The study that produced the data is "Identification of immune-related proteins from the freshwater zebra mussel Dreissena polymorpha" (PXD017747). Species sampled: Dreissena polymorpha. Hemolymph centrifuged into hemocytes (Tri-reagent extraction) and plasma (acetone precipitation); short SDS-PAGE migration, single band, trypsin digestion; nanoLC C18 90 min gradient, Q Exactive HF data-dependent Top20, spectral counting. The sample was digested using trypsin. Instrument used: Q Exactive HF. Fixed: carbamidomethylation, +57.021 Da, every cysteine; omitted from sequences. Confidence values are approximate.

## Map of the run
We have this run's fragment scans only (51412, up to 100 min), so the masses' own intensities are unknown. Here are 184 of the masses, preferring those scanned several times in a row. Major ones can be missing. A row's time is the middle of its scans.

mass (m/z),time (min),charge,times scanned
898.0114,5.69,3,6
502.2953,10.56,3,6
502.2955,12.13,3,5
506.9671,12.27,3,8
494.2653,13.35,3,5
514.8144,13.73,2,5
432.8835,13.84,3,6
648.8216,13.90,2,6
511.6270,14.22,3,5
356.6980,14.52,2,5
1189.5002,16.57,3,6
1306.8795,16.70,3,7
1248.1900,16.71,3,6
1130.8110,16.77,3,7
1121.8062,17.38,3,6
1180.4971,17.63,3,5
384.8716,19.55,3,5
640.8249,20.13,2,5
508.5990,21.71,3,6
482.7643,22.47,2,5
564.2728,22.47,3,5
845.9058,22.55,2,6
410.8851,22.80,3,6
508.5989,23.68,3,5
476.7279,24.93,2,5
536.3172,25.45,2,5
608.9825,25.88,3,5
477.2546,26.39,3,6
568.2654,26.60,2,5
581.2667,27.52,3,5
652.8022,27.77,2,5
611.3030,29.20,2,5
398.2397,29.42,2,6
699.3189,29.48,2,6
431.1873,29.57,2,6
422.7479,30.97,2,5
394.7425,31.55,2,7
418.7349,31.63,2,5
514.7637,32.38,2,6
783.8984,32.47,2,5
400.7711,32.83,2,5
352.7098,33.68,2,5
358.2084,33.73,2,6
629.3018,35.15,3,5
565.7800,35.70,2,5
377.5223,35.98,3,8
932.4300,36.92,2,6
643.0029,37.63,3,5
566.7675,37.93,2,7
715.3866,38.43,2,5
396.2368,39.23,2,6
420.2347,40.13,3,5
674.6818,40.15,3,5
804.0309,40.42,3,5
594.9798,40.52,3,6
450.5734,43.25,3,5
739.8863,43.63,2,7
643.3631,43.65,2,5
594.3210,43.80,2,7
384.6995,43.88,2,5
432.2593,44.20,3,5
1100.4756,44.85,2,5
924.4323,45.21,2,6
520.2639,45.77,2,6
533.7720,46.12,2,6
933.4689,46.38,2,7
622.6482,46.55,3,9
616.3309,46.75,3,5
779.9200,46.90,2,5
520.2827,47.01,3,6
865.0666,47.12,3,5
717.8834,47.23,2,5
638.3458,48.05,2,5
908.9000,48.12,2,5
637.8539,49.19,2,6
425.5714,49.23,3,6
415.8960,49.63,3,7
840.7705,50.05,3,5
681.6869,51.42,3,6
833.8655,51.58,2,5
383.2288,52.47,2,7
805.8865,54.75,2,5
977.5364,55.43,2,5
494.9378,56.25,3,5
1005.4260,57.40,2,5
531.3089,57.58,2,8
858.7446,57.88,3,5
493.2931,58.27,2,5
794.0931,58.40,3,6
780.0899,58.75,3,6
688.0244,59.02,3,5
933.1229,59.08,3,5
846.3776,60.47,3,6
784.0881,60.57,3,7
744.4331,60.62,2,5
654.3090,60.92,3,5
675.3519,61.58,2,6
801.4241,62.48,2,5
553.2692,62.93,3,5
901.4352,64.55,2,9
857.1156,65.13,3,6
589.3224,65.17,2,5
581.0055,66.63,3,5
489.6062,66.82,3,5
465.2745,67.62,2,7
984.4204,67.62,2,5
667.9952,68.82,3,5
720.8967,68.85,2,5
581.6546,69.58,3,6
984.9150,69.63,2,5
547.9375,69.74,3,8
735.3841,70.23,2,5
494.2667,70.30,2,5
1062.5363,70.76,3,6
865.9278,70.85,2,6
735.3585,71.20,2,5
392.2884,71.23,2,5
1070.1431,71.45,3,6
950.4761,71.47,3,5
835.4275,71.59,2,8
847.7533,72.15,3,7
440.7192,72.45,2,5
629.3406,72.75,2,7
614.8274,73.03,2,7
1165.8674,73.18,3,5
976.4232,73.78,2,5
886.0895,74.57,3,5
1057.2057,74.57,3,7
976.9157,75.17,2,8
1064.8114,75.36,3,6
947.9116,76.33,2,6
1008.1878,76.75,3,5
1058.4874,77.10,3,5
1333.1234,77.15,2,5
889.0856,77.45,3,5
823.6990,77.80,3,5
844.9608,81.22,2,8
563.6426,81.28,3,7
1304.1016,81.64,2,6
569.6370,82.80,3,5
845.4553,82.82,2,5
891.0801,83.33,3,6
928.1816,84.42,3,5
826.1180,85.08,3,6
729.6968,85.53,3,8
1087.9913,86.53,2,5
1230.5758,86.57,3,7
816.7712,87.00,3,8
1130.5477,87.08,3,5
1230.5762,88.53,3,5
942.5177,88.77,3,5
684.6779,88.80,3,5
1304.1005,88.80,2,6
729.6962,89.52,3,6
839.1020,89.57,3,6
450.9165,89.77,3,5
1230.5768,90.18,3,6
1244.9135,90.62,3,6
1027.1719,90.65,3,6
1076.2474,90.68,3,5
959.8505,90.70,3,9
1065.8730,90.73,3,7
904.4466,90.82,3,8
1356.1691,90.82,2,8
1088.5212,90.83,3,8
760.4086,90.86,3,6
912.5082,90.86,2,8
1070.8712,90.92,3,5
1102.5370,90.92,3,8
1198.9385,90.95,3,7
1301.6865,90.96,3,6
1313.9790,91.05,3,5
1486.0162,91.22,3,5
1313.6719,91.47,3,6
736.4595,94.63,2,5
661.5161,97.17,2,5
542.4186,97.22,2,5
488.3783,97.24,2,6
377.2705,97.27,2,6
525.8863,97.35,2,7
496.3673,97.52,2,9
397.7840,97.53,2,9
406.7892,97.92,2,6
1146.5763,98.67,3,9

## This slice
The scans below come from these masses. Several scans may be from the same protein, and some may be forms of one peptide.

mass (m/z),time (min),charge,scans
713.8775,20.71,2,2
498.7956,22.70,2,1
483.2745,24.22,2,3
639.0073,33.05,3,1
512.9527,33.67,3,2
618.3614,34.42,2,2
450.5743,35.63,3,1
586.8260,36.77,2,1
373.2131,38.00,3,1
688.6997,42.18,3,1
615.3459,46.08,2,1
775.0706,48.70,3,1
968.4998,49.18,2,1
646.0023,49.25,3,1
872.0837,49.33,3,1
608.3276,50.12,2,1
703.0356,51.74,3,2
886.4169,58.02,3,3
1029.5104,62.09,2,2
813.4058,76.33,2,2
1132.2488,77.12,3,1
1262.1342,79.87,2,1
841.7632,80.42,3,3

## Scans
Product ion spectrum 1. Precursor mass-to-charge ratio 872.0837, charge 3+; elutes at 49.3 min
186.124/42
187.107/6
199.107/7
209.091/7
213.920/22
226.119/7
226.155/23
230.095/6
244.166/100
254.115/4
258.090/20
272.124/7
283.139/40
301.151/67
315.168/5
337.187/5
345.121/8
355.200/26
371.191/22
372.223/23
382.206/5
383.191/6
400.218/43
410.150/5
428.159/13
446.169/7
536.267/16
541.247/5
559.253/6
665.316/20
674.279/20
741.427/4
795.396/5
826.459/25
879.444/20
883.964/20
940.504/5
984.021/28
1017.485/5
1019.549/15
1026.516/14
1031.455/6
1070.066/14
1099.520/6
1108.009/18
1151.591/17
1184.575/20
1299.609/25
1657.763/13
Possible peptides:
1. GKDVPCSTIDNKDGTFTIEYEPK | secure
Source protein: Uncharacterized protein (DPMN_118122, A0A9D4JN80)
Identified fragments: y2 at 244.166, y3 2+ at 187.107, y4 at 536.267, y5 at 665.316, y7 at 879.444, y8 at 1026.516, y10 at 1184.575, y11 at 1299.609, y19 2+ at 1108.009, b2 at 186.124, b3 at 301.151, b4 at 400.218, y2-H2O at 226.155, y3-H2O at 355.200, b3-H2O at 283.139, b4-H2O at 382.206, b4-NH3 at 383.191, b19-NH3 2+ at 1031.455, a4 at 372.223, PC-CO internal at 230.095, PC internal at 258.090, PCS internal at 345.121, PCST internal at 446.169, PCSTI internal at 559.253, PCSTID internal at 674.279

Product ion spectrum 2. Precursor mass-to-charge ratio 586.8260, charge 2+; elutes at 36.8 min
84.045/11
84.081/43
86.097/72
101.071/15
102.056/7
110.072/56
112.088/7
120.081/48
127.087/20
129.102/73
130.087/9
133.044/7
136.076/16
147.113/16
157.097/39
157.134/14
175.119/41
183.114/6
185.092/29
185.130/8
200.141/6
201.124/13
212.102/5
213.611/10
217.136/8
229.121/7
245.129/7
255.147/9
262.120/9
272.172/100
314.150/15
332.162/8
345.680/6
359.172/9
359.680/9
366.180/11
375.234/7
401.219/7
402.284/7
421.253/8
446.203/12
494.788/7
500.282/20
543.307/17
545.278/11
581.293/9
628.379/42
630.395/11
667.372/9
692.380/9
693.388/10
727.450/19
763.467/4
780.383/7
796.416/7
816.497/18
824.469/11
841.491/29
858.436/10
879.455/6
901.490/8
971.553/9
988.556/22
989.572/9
Possible peptides:
1. SPFNVKVEPR | secure
Source protein: Uncharacterized protein (DPMN_118122, A0A9D4JN80)
Identified fragments: y1 at 175.119, y2 at 272.172, y3 at 401.219, y4 at 500.282, y5 at 628.379, y6 at 727.450, y7 at 841.491, y7 2+ at 421.253, y8 at 988.556, y8 2+ at 494.788, y9 2+ at 543.307, b2 at 185.092, b3 at 332.162, b4 at 446.203, b5 at 545.278, b8 at 901.490, y2-NH3 at 255.147, y7-NH3 at 824.469, b3-H2O at 314.150, a2 at 157.097, PF-CO internal at 217.136, PF internal at 245.129, FN internal at 262.120, PFN internal at 359.172, immonium E-H2O at 84.045, immonium K-NH3 at 84.081, immonium E at 102.056, immonium R-NH3 at 112.088, immonium F at 120.081

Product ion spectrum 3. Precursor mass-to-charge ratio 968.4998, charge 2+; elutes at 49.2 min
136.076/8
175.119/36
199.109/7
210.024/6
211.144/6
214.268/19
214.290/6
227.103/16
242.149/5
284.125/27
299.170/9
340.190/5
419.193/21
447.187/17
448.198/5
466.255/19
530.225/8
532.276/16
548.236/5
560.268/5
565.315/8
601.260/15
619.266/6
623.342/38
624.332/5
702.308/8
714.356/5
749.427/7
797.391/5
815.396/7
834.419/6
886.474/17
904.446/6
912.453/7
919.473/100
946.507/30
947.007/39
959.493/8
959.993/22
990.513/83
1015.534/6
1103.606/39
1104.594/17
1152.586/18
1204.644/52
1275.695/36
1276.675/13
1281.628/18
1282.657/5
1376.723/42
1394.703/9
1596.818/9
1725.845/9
Possible peptides:
1. IPEGYTATLAPQEVGPHR | secure
Source protein: Uncharacterized protein (DPMN_118122, A0A9D4JN80)
Identified fragments: y1 at 175.119, y4 at 466.255, y5 at 565.315, y8 at 919.473, y9 at 990.513, y10 at 1103.606, y11 at 1204.644, y12 at 1275.695, y13 at 1376.723, y15 at 1596.818, y16 at 1725.845, b2 at 211.144, b3 at 340.190, b5 at 560.268, b7-H2O at 714.356, b8-H2O at 815.396, a5 at 532.276, precursor-H2O 2+ at 959.493, precursor-NH3 2+ at 959.993, PE-CO internal at 199.109, PE internal at 227.103, PEG internal at 284.125, PEGY internal at 447.187, PEGYT internal at 548.236, immonium Y at 136.076

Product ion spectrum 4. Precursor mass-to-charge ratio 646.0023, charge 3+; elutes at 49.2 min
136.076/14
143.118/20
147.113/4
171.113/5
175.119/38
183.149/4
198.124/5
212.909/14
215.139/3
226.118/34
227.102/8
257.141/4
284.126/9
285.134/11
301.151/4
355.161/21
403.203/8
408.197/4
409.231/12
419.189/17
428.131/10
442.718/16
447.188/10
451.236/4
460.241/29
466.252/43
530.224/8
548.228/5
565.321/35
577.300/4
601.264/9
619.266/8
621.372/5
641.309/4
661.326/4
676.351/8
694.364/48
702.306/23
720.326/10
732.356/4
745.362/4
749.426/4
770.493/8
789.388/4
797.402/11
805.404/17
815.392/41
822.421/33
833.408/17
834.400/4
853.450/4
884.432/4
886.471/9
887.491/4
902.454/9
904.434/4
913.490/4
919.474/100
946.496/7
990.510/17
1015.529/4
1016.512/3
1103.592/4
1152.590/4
Same neutral mass as scan 3, at another charge and at about the same time. The peaks in common include that scan's y1, y4, y5, y8, y9 and y10.
Possible peptides:
1. IPEGYTATLAPQEVGPHR | secure
Source protein: Uncharacterized protein (DPMN_118122, A0A9D4JN80)
Identified fragments: y1 at 175.119, y3 at 409.231, y4 at 466.252, y5 at 565.321, y6 at 694.364, y7 at 822.421, y8 at 919.474, y8 2+ at 460.241, y9 at 990.510, y10 at 1103.592, b7 at 732.356, b8 at 833.408, b9 at 946.496, y6-H2O at 676.351, y7-NH3 2+ at 403.203, y8-NH3 at 902.454, y8-H2O 2+ at 451.236, b8-H2O at 815.392, a2 at 183.149, a8 at 805.404, PQ-CO internal at 198.124, TL internal at 215.139, PQ internal at 226.118, PE internal at 227.102, PEG internal at 284.126, PQE internal at 355.161, PEGY internal at 447.188, immonium Y at 136.076

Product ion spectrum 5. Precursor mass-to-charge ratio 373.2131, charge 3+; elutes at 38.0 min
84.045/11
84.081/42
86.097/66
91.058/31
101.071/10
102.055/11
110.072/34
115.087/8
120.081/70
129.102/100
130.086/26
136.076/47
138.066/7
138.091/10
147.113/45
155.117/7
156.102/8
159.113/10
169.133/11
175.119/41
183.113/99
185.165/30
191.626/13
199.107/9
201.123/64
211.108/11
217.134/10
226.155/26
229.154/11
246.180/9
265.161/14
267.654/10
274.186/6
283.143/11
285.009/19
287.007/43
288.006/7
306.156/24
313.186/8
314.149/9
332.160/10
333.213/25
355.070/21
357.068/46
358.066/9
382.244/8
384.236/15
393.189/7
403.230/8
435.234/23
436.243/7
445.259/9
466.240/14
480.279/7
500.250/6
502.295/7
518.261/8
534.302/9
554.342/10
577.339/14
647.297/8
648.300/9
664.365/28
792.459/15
Possible peptides:
1. EVPKSPFSVK | secure
Source protein: Uncharacterized protein (DPMN_118122, A0A9D4JN80)
Identified fragments: y1 at 147.113, y2 at 246.180, y3 at 333.213, y4 at 480.279, y5 at 577.339, y6 at 664.365, y7 at 792.459, y8 2+ at 445.259, y1-H2O at 129.102, y1-NH3 at 130.086, y2-NH3 at 229.154, b2-H2O at 211.108, a1 at 102.055, a2 at 201.123, PKS internal at 313.186, SPF-H2O internal at 314.149, SPF internal at 332.160, immonium E-H2O at 84.045, immonium K-NH3 at 84.081, immonium F at 120.081

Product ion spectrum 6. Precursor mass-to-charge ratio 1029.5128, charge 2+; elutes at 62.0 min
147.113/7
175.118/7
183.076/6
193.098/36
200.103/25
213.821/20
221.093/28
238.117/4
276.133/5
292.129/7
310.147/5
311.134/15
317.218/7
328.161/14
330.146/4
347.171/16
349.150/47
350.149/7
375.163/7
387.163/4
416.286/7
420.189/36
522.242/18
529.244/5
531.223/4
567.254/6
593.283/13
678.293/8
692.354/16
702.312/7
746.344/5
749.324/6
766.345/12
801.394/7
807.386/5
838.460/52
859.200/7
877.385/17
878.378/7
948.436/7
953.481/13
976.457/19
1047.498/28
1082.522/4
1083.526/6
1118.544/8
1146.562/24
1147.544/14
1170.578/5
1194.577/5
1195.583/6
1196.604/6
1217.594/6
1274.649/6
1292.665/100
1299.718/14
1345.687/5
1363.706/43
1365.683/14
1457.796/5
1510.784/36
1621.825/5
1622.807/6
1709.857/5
Possible peptides:
1. GYQAQFAPLEDGPHMVAVK | secure
Source protein: Uncharacterized protein (DPMN_118122, A0A9D4JN80)
Identified fragments: y1 at 147.113, y3 at 317.218, y4 at 416.286, y8 at 838.460, y9 at 953.481, y10 at 1082.522, y12 at 1292.665, y13 at 1363.706, y14 at 1510.784, y16 at 1709.857, b2 at 221.093, b3 at 349.150, b4 at 420.189, b7 at 766.345, y12-H2O at 1274.649, y13-H2O at 1345.687, y15-NH3 at 1621.825, b5-NH3 at 531.223, b6-NH3 at 678.293, b7-NH3 at 749.324, a2 at 193.098, QA internal at 200.103, QF internal at 276.133, YQ internal at 292.129, QAQ internal at 328.161, AQF internal at 347.171, y10 13C at 1083.526

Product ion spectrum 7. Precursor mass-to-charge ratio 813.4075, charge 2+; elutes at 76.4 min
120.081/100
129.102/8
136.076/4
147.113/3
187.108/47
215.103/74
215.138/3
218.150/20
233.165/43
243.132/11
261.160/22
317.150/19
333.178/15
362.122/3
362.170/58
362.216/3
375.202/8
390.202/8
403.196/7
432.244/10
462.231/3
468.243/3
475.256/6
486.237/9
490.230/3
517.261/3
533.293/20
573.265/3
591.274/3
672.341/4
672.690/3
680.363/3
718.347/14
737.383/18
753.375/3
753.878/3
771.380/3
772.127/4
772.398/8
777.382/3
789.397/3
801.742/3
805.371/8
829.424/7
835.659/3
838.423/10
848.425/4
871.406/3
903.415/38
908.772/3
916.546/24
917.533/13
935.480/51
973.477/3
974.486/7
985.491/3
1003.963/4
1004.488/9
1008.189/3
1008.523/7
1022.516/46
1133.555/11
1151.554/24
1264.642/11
Possible peptides:
1. DVFLESPTGFTVDAK | secure
Source protein: Uncharacterized protein (DPMN_118122, A0A9D4JN80)
Identified fragments: y1 at 147.113, y2 at 218.150, y3 at 333.178, y4 at 432.244, y5 at 533.293, y6 at 680.363, y7 at 737.383, y8 at 838.423, y9 at 935.480, y9 2+ at 468.243, y10 at 1022.516, y11 at 1151.554, y12 at 1264.642, b2 at 215.103, b3 at 362.170, b4 at 475.256, y1-H2O at 129.102, y11-H2O at 1133.555, a2 at 187.108, LE-CO internal at 215.138, FL-CO internal at 233.165, LE internal at 243.132, FL internal at 261.160, FLE internal at 390.202, PTGF internal at 403.196, immonium F at 120.081

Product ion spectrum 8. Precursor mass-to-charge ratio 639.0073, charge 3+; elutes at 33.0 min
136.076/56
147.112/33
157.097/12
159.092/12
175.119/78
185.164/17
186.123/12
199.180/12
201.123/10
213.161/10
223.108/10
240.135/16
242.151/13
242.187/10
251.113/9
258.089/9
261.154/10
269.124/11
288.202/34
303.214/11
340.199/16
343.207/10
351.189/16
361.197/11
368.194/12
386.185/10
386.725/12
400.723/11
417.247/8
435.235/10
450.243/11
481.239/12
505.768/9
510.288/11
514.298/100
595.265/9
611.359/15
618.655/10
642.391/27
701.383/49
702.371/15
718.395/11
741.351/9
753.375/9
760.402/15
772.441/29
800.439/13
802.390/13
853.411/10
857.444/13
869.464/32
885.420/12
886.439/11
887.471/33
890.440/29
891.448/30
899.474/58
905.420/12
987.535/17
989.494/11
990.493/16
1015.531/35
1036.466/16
Possible peptides:
1. SPFRVNVSQPCKPGNVK with an M+1 precursor | secure
Source protein: Uncharacterized protein (DPMN_118122, A0A9D4JN80)
Identified fragments: y1 at 147.112, y4 at 417.247, y5 at 514.298, y6 at 642.391, y8 at 899.474, y8 2+ at 450.243, b6 2+ at 351.189, b7 at 800.439, b7 2+ at 400.723, b8 at 887.471, b9 at 1015.531, b8-H2O at 869.464, b8-H2O 2+ at 435.235, a2 at 157.097, a7 at 772.441, a9 at 987.535, PGN internal at 269.124, PGNV internal at 368.194, PCK internal at 386.185

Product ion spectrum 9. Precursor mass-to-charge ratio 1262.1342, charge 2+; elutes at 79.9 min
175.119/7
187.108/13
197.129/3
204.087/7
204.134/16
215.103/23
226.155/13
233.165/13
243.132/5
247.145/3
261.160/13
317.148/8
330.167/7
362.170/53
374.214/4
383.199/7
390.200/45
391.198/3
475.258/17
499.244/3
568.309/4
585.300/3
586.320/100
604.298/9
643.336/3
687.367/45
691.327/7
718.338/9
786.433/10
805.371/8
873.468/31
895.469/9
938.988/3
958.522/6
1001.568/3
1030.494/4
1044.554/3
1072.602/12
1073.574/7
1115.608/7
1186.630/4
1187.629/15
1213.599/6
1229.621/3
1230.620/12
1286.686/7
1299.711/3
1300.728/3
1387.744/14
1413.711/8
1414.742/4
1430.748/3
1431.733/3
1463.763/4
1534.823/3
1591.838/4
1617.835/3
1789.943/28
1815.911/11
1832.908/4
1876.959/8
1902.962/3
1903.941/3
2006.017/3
Possible peptides: not identified

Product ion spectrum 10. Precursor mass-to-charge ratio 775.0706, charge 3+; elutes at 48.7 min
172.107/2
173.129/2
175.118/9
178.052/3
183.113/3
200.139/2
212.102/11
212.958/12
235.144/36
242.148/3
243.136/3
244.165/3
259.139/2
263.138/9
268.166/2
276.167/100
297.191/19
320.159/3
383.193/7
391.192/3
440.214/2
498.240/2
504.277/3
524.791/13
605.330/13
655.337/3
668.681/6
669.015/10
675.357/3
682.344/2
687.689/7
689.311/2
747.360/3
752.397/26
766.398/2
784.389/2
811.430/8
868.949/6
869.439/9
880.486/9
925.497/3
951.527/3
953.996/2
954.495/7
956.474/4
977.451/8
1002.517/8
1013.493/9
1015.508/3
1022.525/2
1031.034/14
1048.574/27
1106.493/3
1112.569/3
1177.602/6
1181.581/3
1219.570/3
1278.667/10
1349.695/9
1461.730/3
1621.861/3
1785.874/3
Possible peptides:
1. VYGPGLDSGKATEPAKFTIDTR | secure
Source protein: Uncharacterized protein (DPMN_118122, A0A9D4JN80)
Identified fragments: y1 at 175.118, y2 at 276.167, y3 at 391.192, y4 at 504.277, y5 at 605.330, y6 at 752.397, y7 at 880.486, y8 at 951.527, y9 at 1048.574, y9 2+ at 524.791, y10 at 1177.602, y11 at 1278.667, y12 at 1349.695, y12 2+ at 675.357, y15 at 1621.861, y15 2+ at 811.430, y16 2+ at 868.949, y17 2+ at 925.497, y18 2+ at 953.996, y19 2+ at 1002.517, y19 3+ at 668.681, y20 2+ at 1031.034, y20 3+ at 687.689, y21 2+ at 1112.569, b2 at 263.138, b3 at 320.159, y2-NH3 at 259.139, y20-NH3 2+ at 1022.525, b10-H2O at 956.474, b20-H2O 2+ at 1015.508, a2 at 235.144, KA internal at 200.139, GPG internal at 212.102, PGL internal at 268.166, PAK internal at 297.191, PGLD internal at 383.193, y19 3+ 13C at 669.015

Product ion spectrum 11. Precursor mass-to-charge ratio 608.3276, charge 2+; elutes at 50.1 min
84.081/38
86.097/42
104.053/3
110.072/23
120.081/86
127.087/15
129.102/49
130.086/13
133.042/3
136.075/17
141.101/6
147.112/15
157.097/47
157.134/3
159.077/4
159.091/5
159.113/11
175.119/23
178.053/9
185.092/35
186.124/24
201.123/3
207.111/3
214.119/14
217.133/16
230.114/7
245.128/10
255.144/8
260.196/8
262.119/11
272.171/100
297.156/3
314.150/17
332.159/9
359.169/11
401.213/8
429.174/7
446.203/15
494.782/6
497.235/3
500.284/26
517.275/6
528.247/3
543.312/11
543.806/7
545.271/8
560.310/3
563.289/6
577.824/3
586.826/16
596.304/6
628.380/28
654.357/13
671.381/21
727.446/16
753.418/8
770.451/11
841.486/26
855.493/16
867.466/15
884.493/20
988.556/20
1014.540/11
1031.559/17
Relative to scan 2, the neutral mass is about 43.00 Da heavier. Recurring here: that scan's b2, b3, b4, b5, y1, y2, y3 and y4. Moved by the same mass: that scan's y5 to 671.381, y6 to 770.451, y7 to 884.493, y8 to 1031.559.
Possible peptides:
1. SPFNVK[Carbamyl]VEPR | probable
Source protein: Uncharacterized protein (DPMN_118122, A0A9D4JN80)
Identified fragments: y1 at 175.119, y2 at 272.171, y3 at 401.213, y4 at 500.284, y5 at 671.381, y6 at 770.451, y7 at 884.493, y8 at 1031.559, b2 at 185.092, b3 at 332.159, b4 at 446.203, b5 at 545.271, y2-NH3 at 255.144, y5-NH3 at 654.357, y6-NH3 at 753.418, y7-NH3 at 867.466, y8-NH3 at 1014.540, b3-H2O at 314.150, b4-NH3 at 429.174, b5-NH3 at 528.247, a2 at 157.097, a5 at 517.275, NV-CO internal at 186.124, NV internal at 214.119, PF-CO internal at 217.133, PF internal at 245.128, FN internal at 262.119, PFN internal at 359.169, immonium F at 120.081

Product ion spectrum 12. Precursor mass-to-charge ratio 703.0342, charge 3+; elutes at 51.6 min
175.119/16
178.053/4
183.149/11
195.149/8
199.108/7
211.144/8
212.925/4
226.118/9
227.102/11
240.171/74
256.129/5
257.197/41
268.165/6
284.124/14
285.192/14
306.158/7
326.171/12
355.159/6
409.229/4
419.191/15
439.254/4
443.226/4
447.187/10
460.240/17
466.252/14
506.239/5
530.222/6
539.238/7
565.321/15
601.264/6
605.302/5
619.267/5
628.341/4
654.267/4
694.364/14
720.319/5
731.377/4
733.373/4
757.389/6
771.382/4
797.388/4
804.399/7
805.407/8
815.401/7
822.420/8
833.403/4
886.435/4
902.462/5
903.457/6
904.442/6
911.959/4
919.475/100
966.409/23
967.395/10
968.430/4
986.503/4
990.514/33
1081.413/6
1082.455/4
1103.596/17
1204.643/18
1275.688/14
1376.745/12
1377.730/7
Against scan 4, the neutral mass is about 171.10 Da heavier. Shared peaks include that scan's y4, y5, y6, y7, y8, y8 2+, y9 and y10. Shifted by that mass: that scan's b7 to 903.457 (b8 here).
Possible peptides:
1. [Carbamyl]-KIPEGYTATLAPQEVGPHR | uncertain
2. K[Carbamyl]IPEGYTATLAPQEVGPHR | outside chance
Source protein: Uncharacterized protein (DPMN_118122, A0A9D4JN80)
Identified fragments (first sequence): y1 at 175.119, y3 at 409.229, y4 at 466.252, y5 at 565.321, y6 at 694.364, y7 at 822.420, y8 at 919.475, y8 2+ at 460.240, y9 at 990.514, y10 at 1103.596, y11 at 1204.643, y12 at 1275.688, y17 2+ at 911.959, b2 at 285.192, b6 at 731.377, b8 at 903.457, b2-NH3 at 268.165, b7-NH3 at 815.401, b8-NH3 at 886.435, b8-H2O 2+ at 443.226, b9-H2O at 986.503, a2 at 257.197, IP-CO internal at 183.149, PE-CO internal at 199.108, IP internal at 211.144, PQ internal at 226.118, PE internal at 227.102, PEG internal at 284.124, PQE internal at 355.159, PEGY internal at 447.187

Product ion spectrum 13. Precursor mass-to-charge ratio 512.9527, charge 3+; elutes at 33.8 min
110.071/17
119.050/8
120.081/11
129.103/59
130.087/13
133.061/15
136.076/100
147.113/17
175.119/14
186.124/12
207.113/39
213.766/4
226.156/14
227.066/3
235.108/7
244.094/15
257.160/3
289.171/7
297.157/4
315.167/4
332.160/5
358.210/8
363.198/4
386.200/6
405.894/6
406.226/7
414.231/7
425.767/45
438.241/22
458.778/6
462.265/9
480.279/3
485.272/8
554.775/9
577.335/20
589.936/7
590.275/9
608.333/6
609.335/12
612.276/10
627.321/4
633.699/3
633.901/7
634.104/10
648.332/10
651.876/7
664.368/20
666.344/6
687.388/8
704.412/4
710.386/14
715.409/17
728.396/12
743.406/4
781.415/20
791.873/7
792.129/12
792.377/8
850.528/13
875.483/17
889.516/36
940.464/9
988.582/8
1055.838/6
Compared with scan 5, the neutral mass is about 419.22 Da heavier. Recurring here: scan 5's y1, y4, y5 and y6.
Possible peptides:
1. YAGKEVPKSPFSVK | secure
Source protein: Uncharacterized protein (DPMN_118122, A0A9D4JN80)
Identified fragments: y1 at 147.113, y4 at 480.279, y5 at 577.335, y5 2+ at 289.171, y6 at 664.368, y8 at 889.516, y9 at 988.582, y12 2+ at 651.876, y13 2+ at 687.388, b2 at 235.108, b6 at 648.332, y1-H2O at 129.103, y1-NH3 at 130.087, a2 at 207.113, AGK internal at 257.160, GKE-H2O internal at 297.157, GKE internal at 315.167, SPF internal at 332.160, immonium F at 120.081, immonium Y at 136.076

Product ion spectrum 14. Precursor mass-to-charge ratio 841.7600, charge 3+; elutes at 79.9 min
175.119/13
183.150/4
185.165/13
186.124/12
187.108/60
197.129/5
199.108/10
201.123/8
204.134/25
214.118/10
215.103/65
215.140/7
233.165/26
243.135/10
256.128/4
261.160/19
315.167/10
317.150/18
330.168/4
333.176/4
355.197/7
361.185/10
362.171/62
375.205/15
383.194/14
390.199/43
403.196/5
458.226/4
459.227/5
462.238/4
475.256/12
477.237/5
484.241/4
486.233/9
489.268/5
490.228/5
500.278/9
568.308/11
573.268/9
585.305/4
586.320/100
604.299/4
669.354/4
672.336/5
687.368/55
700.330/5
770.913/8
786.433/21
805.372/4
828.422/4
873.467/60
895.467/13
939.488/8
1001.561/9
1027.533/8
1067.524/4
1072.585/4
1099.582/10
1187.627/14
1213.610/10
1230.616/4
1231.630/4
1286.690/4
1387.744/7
Possible peptides: no reliable match

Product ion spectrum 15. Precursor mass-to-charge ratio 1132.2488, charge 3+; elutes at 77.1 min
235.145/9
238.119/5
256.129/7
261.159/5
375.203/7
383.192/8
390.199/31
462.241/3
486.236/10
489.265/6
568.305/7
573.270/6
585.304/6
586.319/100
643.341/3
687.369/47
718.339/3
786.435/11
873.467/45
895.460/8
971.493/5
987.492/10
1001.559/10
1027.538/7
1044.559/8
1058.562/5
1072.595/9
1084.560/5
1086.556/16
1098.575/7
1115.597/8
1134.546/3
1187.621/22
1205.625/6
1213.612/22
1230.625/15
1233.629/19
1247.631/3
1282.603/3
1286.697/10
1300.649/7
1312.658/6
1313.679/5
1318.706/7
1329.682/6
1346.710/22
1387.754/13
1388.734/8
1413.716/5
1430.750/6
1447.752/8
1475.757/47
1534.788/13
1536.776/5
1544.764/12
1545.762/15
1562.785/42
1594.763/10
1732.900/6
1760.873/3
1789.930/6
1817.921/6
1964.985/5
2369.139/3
Possible peptides:
1. VYGPGLERDVFLESPTGFTVDAK[Carbamyl]SVTPVGEGK | probable
Source protein: Uncharacterized protein (DPMN_118122, A0A9D4JN80)
Identified fragments: y4 at 390.199, y5 at 489.265, y6 at 586.319, y7 at 687.369, y8 at 786.435, y9 at 873.467, y10 at 1044.559, y11 at 1115.597, y12 at 1230.625, y13 at 1329.682, y14 at 1430.750, b9 at 987.492, b10 at 1086.556, b11 at 1233.629, b12 at 1346.710, b13 at 1475.757, b14 at 1562.785, b16 at 1760.873, b17 at 1817.921, b18 at 1964.985, y6-H2O at 568.305, y10-NH3 at 1027.538, y11-NH3 at 1098.575, y12-NH3 at 1213.612, y13-NH3 at 1312.658, y14-NH3 at 1413.716, b14-H2O at 1544.764, b14-NH3 at 1545.762, a2 at 235.145, a10 at 1058.562, a11 at 1205.625, a13 at 1447.752, a14 at 1534.788, a16 at 1732.900, PTG-H2O internal at 238.119, PTG internal at 256.129, FL internal at 261.159, PVGE internal at 383.192

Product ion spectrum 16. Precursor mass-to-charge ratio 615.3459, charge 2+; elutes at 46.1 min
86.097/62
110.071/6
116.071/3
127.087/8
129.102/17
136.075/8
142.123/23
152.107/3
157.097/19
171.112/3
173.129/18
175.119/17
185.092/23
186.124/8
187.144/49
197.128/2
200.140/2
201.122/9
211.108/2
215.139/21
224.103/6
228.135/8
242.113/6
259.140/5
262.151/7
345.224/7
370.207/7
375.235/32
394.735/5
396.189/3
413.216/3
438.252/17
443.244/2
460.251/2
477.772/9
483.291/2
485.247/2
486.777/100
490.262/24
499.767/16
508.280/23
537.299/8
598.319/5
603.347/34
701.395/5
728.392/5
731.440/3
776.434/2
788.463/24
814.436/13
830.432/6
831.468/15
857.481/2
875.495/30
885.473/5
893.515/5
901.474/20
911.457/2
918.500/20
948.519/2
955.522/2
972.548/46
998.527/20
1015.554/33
Possible peptides: unknown

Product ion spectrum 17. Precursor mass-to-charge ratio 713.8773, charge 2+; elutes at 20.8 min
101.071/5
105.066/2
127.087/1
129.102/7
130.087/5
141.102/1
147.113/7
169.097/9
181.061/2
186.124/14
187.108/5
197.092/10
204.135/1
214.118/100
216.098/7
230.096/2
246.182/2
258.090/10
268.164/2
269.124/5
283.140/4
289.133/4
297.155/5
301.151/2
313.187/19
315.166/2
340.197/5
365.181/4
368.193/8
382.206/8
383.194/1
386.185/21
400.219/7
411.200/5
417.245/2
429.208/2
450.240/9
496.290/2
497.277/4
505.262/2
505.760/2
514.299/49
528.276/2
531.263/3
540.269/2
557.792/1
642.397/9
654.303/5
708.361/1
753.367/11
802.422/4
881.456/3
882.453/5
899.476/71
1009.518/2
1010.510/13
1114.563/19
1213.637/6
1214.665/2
Possible peptides:
1. VNVSQPCKPGNVK | secure
Source protein: Uncharacterized protein (DPMN_118122, A0A9D4JN80)
Identified fragments: y1 at 147.113, y2 at 246.182, y4 at 417.245, y5 at 514.299, y6 at 642.397, y7 at 802.422, y8 at 899.476, y8 2+ at 450.240, y10 at 1114.563, y10 2+ at 557.792, y11 at 1213.637, b2 at 214.118, b3 at 313.187, b4 at 400.219, b5 at 528.276, b9 at 1010.510, b9 2+ at 505.760, y1-H2O at 129.102, y1-NH3 at 130.087, y5-NH3 at 497.277, y8-NH3 at 882.453, b2-NH3 at 197.092, b4-H2O at 382.206, b4-NH3 at 383.194, a2 at 186.124, VS-H2O internal at 169.097, VS internal at 187.108, SQ internal at 216.098, PC-CO internal at 230.096, PC internal at 258.090, PGN internal at 269.124, NVS-H2O internal at 283.140, CK internal at 289.133, VSQ-H2O internal at 297.155, NVS internal at 301.151, VSQ internal at 315.166, PGNV internal at 368.193, PCK internal at 386.185, NVSQ internal at 429.208, PCKPGN internal at 654.303, immonium Q at 101.071

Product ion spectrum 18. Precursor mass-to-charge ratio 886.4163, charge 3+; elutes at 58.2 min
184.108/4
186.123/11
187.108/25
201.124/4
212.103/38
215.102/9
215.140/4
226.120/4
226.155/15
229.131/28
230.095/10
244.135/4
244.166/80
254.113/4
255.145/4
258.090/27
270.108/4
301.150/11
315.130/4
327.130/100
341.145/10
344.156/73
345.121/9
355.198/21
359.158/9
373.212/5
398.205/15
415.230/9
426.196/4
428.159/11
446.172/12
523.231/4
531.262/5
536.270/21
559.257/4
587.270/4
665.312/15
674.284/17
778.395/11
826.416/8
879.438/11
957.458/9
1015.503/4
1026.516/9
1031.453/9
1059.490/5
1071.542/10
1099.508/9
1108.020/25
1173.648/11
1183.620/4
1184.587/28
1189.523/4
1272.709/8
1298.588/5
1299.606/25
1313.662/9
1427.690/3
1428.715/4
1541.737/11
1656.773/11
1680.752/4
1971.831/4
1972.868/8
Compared with scan 1, the neutral mass is about 43.00 Da heavier. Recurring here: that scan's y3 2+, y4, y5, y7, y8, y10, y11 and y19 2+. Moved by the same mass: scan 1's b3 to 344.156.
Possible peptides:
1. GK[Carbamyl]DVPCSTIDNKDGTFTIEYEPK | probable
Source protein: Uncharacterized protein (DPMN_118122, A0A9D4JN80)
Identified fragments: y2 at 244.166, y3 at 373.212, y3 2+ at 187.108, y4 at 536.270, y5 at 665.312, y6 at 778.395, y7 at 879.438, y8 at 1026.516, y10 at 1184.587, y11 at 1299.606, y12 at 1427.690, y13 at 1541.737, y14 at 1656.773, y18 2+ at 1059.490, y19 2+ at 1108.020, b2 at 229.131, b3 at 344.156, y2-H2O at 226.155, y3-H2O at 355.198, y19-NH3 2+ at 1099.508, b2-NH3 at 212.103, b3-NH3 at 327.130, b4-NH3 at 426.196, DV internal at 215.102, TI internal at 215.140, PC-CO internal at 230.095, PC internal at 258.090, KDG internal at 301.150, PCS internal at 345.121, PCST internal at 446.172, PCSTI internal at 559.257, PCSTID internal at 674.284

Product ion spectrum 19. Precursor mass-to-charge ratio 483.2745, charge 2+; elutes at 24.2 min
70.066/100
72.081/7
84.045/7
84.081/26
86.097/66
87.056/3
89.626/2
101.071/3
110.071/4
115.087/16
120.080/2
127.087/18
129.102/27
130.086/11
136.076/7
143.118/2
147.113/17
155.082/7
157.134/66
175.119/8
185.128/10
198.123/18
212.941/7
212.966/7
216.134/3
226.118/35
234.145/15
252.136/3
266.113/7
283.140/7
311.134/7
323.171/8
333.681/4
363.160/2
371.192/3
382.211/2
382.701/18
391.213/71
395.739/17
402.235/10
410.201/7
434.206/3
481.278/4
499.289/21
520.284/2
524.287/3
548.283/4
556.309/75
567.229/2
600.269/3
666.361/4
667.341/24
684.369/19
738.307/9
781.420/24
Possible peptides:
1. AIPQGPPASK | secure
Source protein: Uncharacterized protein (DPMN_118122, A0A9D4JN80)
Identified fragments: y1 at 147.113, y2 at 234.145, y4 at 402.235, y5 at 499.289, y6 at 556.309, y7 at 684.369, y8 at 781.420, y8 2+ at 391.213, b2 at 185.128, y1-H2O at 129.102, y1-NH3 at 130.086, y2-H2O at 216.134, y5-H2O at 481.278, y7-H2O at 666.361, y7-NH3 at 667.341, y7-H2O 2+ at 333.681, y8-H2O 2+ at 382.211, y8-NH3 2+ at 382.701, a2 at 157.134, GP-CO internal at 127.087, GP internal at 155.082, PQ-CO internal at 198.123, PQ internal at 226.118, GPP internal at 252.136, PQG internal at 283.140, GPPA internal at 323.171, PQGPPA internal at 548.283, immonium P at 70.066, immonium Q-NH3 at 84.045, immonium K-NH3 at 84.081, immonium L/I at 86.097, immonium Q at 101.071

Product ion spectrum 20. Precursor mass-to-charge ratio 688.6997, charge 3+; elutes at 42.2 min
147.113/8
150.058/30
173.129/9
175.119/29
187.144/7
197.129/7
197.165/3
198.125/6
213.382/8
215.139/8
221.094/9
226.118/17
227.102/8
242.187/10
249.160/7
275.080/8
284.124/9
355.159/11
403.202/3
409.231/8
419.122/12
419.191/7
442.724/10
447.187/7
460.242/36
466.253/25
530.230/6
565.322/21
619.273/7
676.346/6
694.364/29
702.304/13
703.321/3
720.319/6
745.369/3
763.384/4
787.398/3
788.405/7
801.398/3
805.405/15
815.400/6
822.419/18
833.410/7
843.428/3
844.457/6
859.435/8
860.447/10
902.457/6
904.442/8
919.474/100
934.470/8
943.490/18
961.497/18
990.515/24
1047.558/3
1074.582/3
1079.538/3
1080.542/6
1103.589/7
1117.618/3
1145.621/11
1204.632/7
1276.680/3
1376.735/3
Against scan 4, this peptide measures about 128.09 Da heavier. The peaks in common include scan 4's y4, y5, y6, y7, y8, y8 2+, y9 and y10. Moved by the same mass: scan 4's b7 to 860.447 (b8 here), b8 to 961.497 (b9 here), b9 to 1074.582 (b10 here).
Possible peptides:
1. KIPEGYTATLAPQEVGPHR | secure
Source protein: Uncharacterized protein (DPMN_118122, A0A9D4JN80)
Identified fragments: y1 at 175.119, y3 at 409.231, y4 at 466.253, y5 at 565.322, y6 at 694.364, y7 at 822.419, y8 at 919.474, y8 2+ at 460.242, y9 at 990.515, y10 at 1103.589, y13 at 1376.735, b2 at 242.187, b8 at 860.447, b9 at 961.497, b10 at 1074.582, b11 at 1145.621, y7-NH3 2+ at 403.202, y8-NH3 at 902.457, b8-NH3 at 843.428, b9-H2O at 943.490, TL-CO internal at 187.144, TL-H2O internal at 197.129, PQ-CO internal at 198.125, TL internal at 215.139, GY internal at 221.094, PQ internal at 226.118, PE internal at 227.102, PEG internal at 284.124, PQE internal at 355.159, PEGY internal at 447.187, PEGYTA internal at 619.273

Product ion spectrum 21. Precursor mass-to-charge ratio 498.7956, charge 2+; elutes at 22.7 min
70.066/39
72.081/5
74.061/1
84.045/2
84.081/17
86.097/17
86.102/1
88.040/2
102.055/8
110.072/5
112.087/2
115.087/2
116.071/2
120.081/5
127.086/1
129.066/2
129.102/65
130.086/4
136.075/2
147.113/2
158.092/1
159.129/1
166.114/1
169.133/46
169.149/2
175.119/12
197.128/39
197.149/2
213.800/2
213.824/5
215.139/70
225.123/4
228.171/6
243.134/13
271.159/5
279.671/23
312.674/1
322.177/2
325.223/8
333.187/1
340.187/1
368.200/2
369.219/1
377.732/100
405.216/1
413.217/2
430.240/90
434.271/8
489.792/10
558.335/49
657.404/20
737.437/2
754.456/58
Possible peptides:
1. ELPVKPTGR | secure
Source protein: Uncharacterized protein (DPMN_118122, A0A9D4JN80)
Identified fragments: y1 at 175.119, y3 at 333.187, y4 at 430.240, y5 at 558.335, y5 2+ at 279.671, y6 at 657.404, y7 at 754.456, y7 2+ at 377.732, y8 2+ at 434.271, b2 at 243.134, b3 at 340.187, y1-NH3 at 158.092, y4-NH3 at 413.217, y5-NH3 2+ at 271.159, y7-NH3 2+ at 369.219, b2-H2O at 225.123, b3-H2O at 322.177, a1 at 102.055, a2 at 215.139, precursor-H2O 2+ at 489.792, PV-CO internal at 169.133, PV internal at 197.128, VK internal at 228.171, PVK internal at 325.223, immonium P at 70.066, immonium V at 72.081, immonium T at 74.061, immonium E-H2O at 84.045, immonium K-NH3 at 84.081, immonium L/I at 86.097, immonium R-NH3 at 112.087

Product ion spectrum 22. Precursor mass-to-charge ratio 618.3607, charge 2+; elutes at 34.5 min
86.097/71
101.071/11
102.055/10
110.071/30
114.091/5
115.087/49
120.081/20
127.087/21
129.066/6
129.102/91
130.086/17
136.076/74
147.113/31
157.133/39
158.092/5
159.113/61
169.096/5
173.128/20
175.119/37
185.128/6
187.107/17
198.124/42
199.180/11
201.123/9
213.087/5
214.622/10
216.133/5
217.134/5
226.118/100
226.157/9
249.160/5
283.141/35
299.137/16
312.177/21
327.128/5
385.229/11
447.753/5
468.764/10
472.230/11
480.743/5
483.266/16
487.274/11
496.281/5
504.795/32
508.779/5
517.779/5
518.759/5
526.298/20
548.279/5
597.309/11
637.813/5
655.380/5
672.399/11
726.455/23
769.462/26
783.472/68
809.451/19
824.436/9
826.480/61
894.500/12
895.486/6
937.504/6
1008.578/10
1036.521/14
Possible peptides:
1. AIPQGPPASK[Carbamyl]VK | uncertain
Source protein: Uncharacterized protein (DPMN_118122, A0A9D4JN80), if the peptide is right
Identified fragments: y1 at 147.113, y6 at 672.399, y7 at 769.462, y7 2+ at 385.229, y8 at 826.480, y10 2+ at 526.298, b2 at 185.128, y1-H2O at 129.102, y1-NH3 at 130.086, y6-NH3 at 655.380, y8-NH3 at 809.451, y9-NH3 at 937.504, y9-H2O 2+ at 468.764, y10-NH3 2+ at 517.779, a2 at 157.133, PQG internal at 283.141, PQGPPA internal at 548.279, immonium L/I at 86.097, immonium Q at 101.071

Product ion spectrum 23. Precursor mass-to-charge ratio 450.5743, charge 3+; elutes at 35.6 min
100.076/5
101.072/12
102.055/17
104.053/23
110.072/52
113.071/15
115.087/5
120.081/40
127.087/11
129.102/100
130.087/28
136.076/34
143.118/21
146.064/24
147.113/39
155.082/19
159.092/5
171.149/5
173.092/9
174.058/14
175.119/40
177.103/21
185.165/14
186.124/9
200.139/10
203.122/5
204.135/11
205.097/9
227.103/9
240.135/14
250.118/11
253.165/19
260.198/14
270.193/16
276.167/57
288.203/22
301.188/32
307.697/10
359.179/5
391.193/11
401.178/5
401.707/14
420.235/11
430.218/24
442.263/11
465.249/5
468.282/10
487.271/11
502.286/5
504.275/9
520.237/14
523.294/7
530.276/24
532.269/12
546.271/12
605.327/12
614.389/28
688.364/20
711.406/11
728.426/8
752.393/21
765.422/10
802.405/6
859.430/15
Relative to scan 10, the neutral mass is about 973.49 Da lighter. Recurring here: that scan's y1, y2, y3, y4, y5 and y6.
Possible peptides:
1. ATEPAKFTIDTR | secure
Source protein: Uncharacterized protein (DPMN_118122, A0A9D4JN80)
Identified fragments: y1 at 175.119, y2 at 276.167, y3 at 391.193, y4 at 504.275, y5 at 605.327, y6 at 752.393, b2 at 173.092, b2-H2O at 155.082, immonium E at 102.055, immonium F at 120.081

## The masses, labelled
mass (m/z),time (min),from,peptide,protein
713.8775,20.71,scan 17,VNVSQPCKPGNVK,Uncharacterized protein (A0A9D4JN80)
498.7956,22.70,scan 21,ELPVKPTGR,Uncharacterized protein (A0A9D4JN80)
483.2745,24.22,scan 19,AIPQGPPASK,Uncharacterized protein (A0A9D4JN80)
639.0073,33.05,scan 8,SPFRVNVSQPCKPGNVK with an M+1 precursor,Uncharacterized protein (A0A9D4JN80)
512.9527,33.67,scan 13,YAGKEVPKSPFSVK,Uncharacterized protein (A0A9D4JN80)
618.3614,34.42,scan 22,AIPQGPPASK[Carbamyl]VK (only a guess),"Uncharacterized protein (A0A9D4JN80), if the peptide is right"
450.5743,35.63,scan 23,ATEPAKFTIDTR,Uncharacterized protein (A0A9D4JN80)
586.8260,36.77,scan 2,SPFNVKVEPR,Uncharacterized protein (A0A9D4JN80)
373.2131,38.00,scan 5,EVPKSPFSVK,Uncharacterized protein (A0A9D4JN80)
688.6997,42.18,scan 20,KIPEGYTATLAPQEVGPHR,Uncharacterized protein (A0A9D4JN80)
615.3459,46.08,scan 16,no label,-
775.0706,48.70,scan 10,VYGPGLDSGKATEPAKFTIDTR,Uncharacterized protein (A0A9D4JN80)
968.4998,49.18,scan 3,IPEGYTATLAPQEVGPHR,Uncharacterized protein (A0A9D4JN80)
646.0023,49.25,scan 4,IPEGYTATLAPQEVGPHR,Uncharacterized protein (A0A9D4JN80)
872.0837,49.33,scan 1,GKDVPCSTIDNKDGTFTIEYEPK,Uncharacterized protein (A0A9D4JN80)
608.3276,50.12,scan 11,SPFNVK[Carbamyl]VEPR,Uncharacterized protein (A0A9D4JN80)
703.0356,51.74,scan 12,[Carbamyl]-KIPEGYTATLAPQEVGPHR (site uncertain),Uncharacterized protein (A0A9D4JN80)
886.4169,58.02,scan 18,GK[Carbamyl]DVPCSTIDNKDGTFTIEYEPK,Uncharacterized protein (A0A9D4JN80)
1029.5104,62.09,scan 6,GYQAQFAPLEDGPHMVAVK,Uncharacterized protein (A0A9D4JN80)
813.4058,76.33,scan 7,DVFLESPTGFTVDAK,Uncharacterized protein (A0A9D4JN80)
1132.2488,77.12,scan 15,VYGPGLERDVFLESPTGFTVDAK[Carbamyl]SVTPVGEGK,Uncharacterized protein (A0A9D4JN80)
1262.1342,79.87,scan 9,no label,-
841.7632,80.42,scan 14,no label,-

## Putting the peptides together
- Scans 1, 2, 3, 4, 5, 6, 7, 8, 10, 11, 12, 13, 15, 17, 18, 19, 20, 21 and 23: 15 peptides of Uncharacterized protein (DPMN_118122, A0A9D4JN80). These scans cover residues 532-548, 587-609, 2186-2195, 2250-2268, 2340-2391, 2394-2415 and 2490-2521 of its 3838 residues. Scan 22 may belong here too.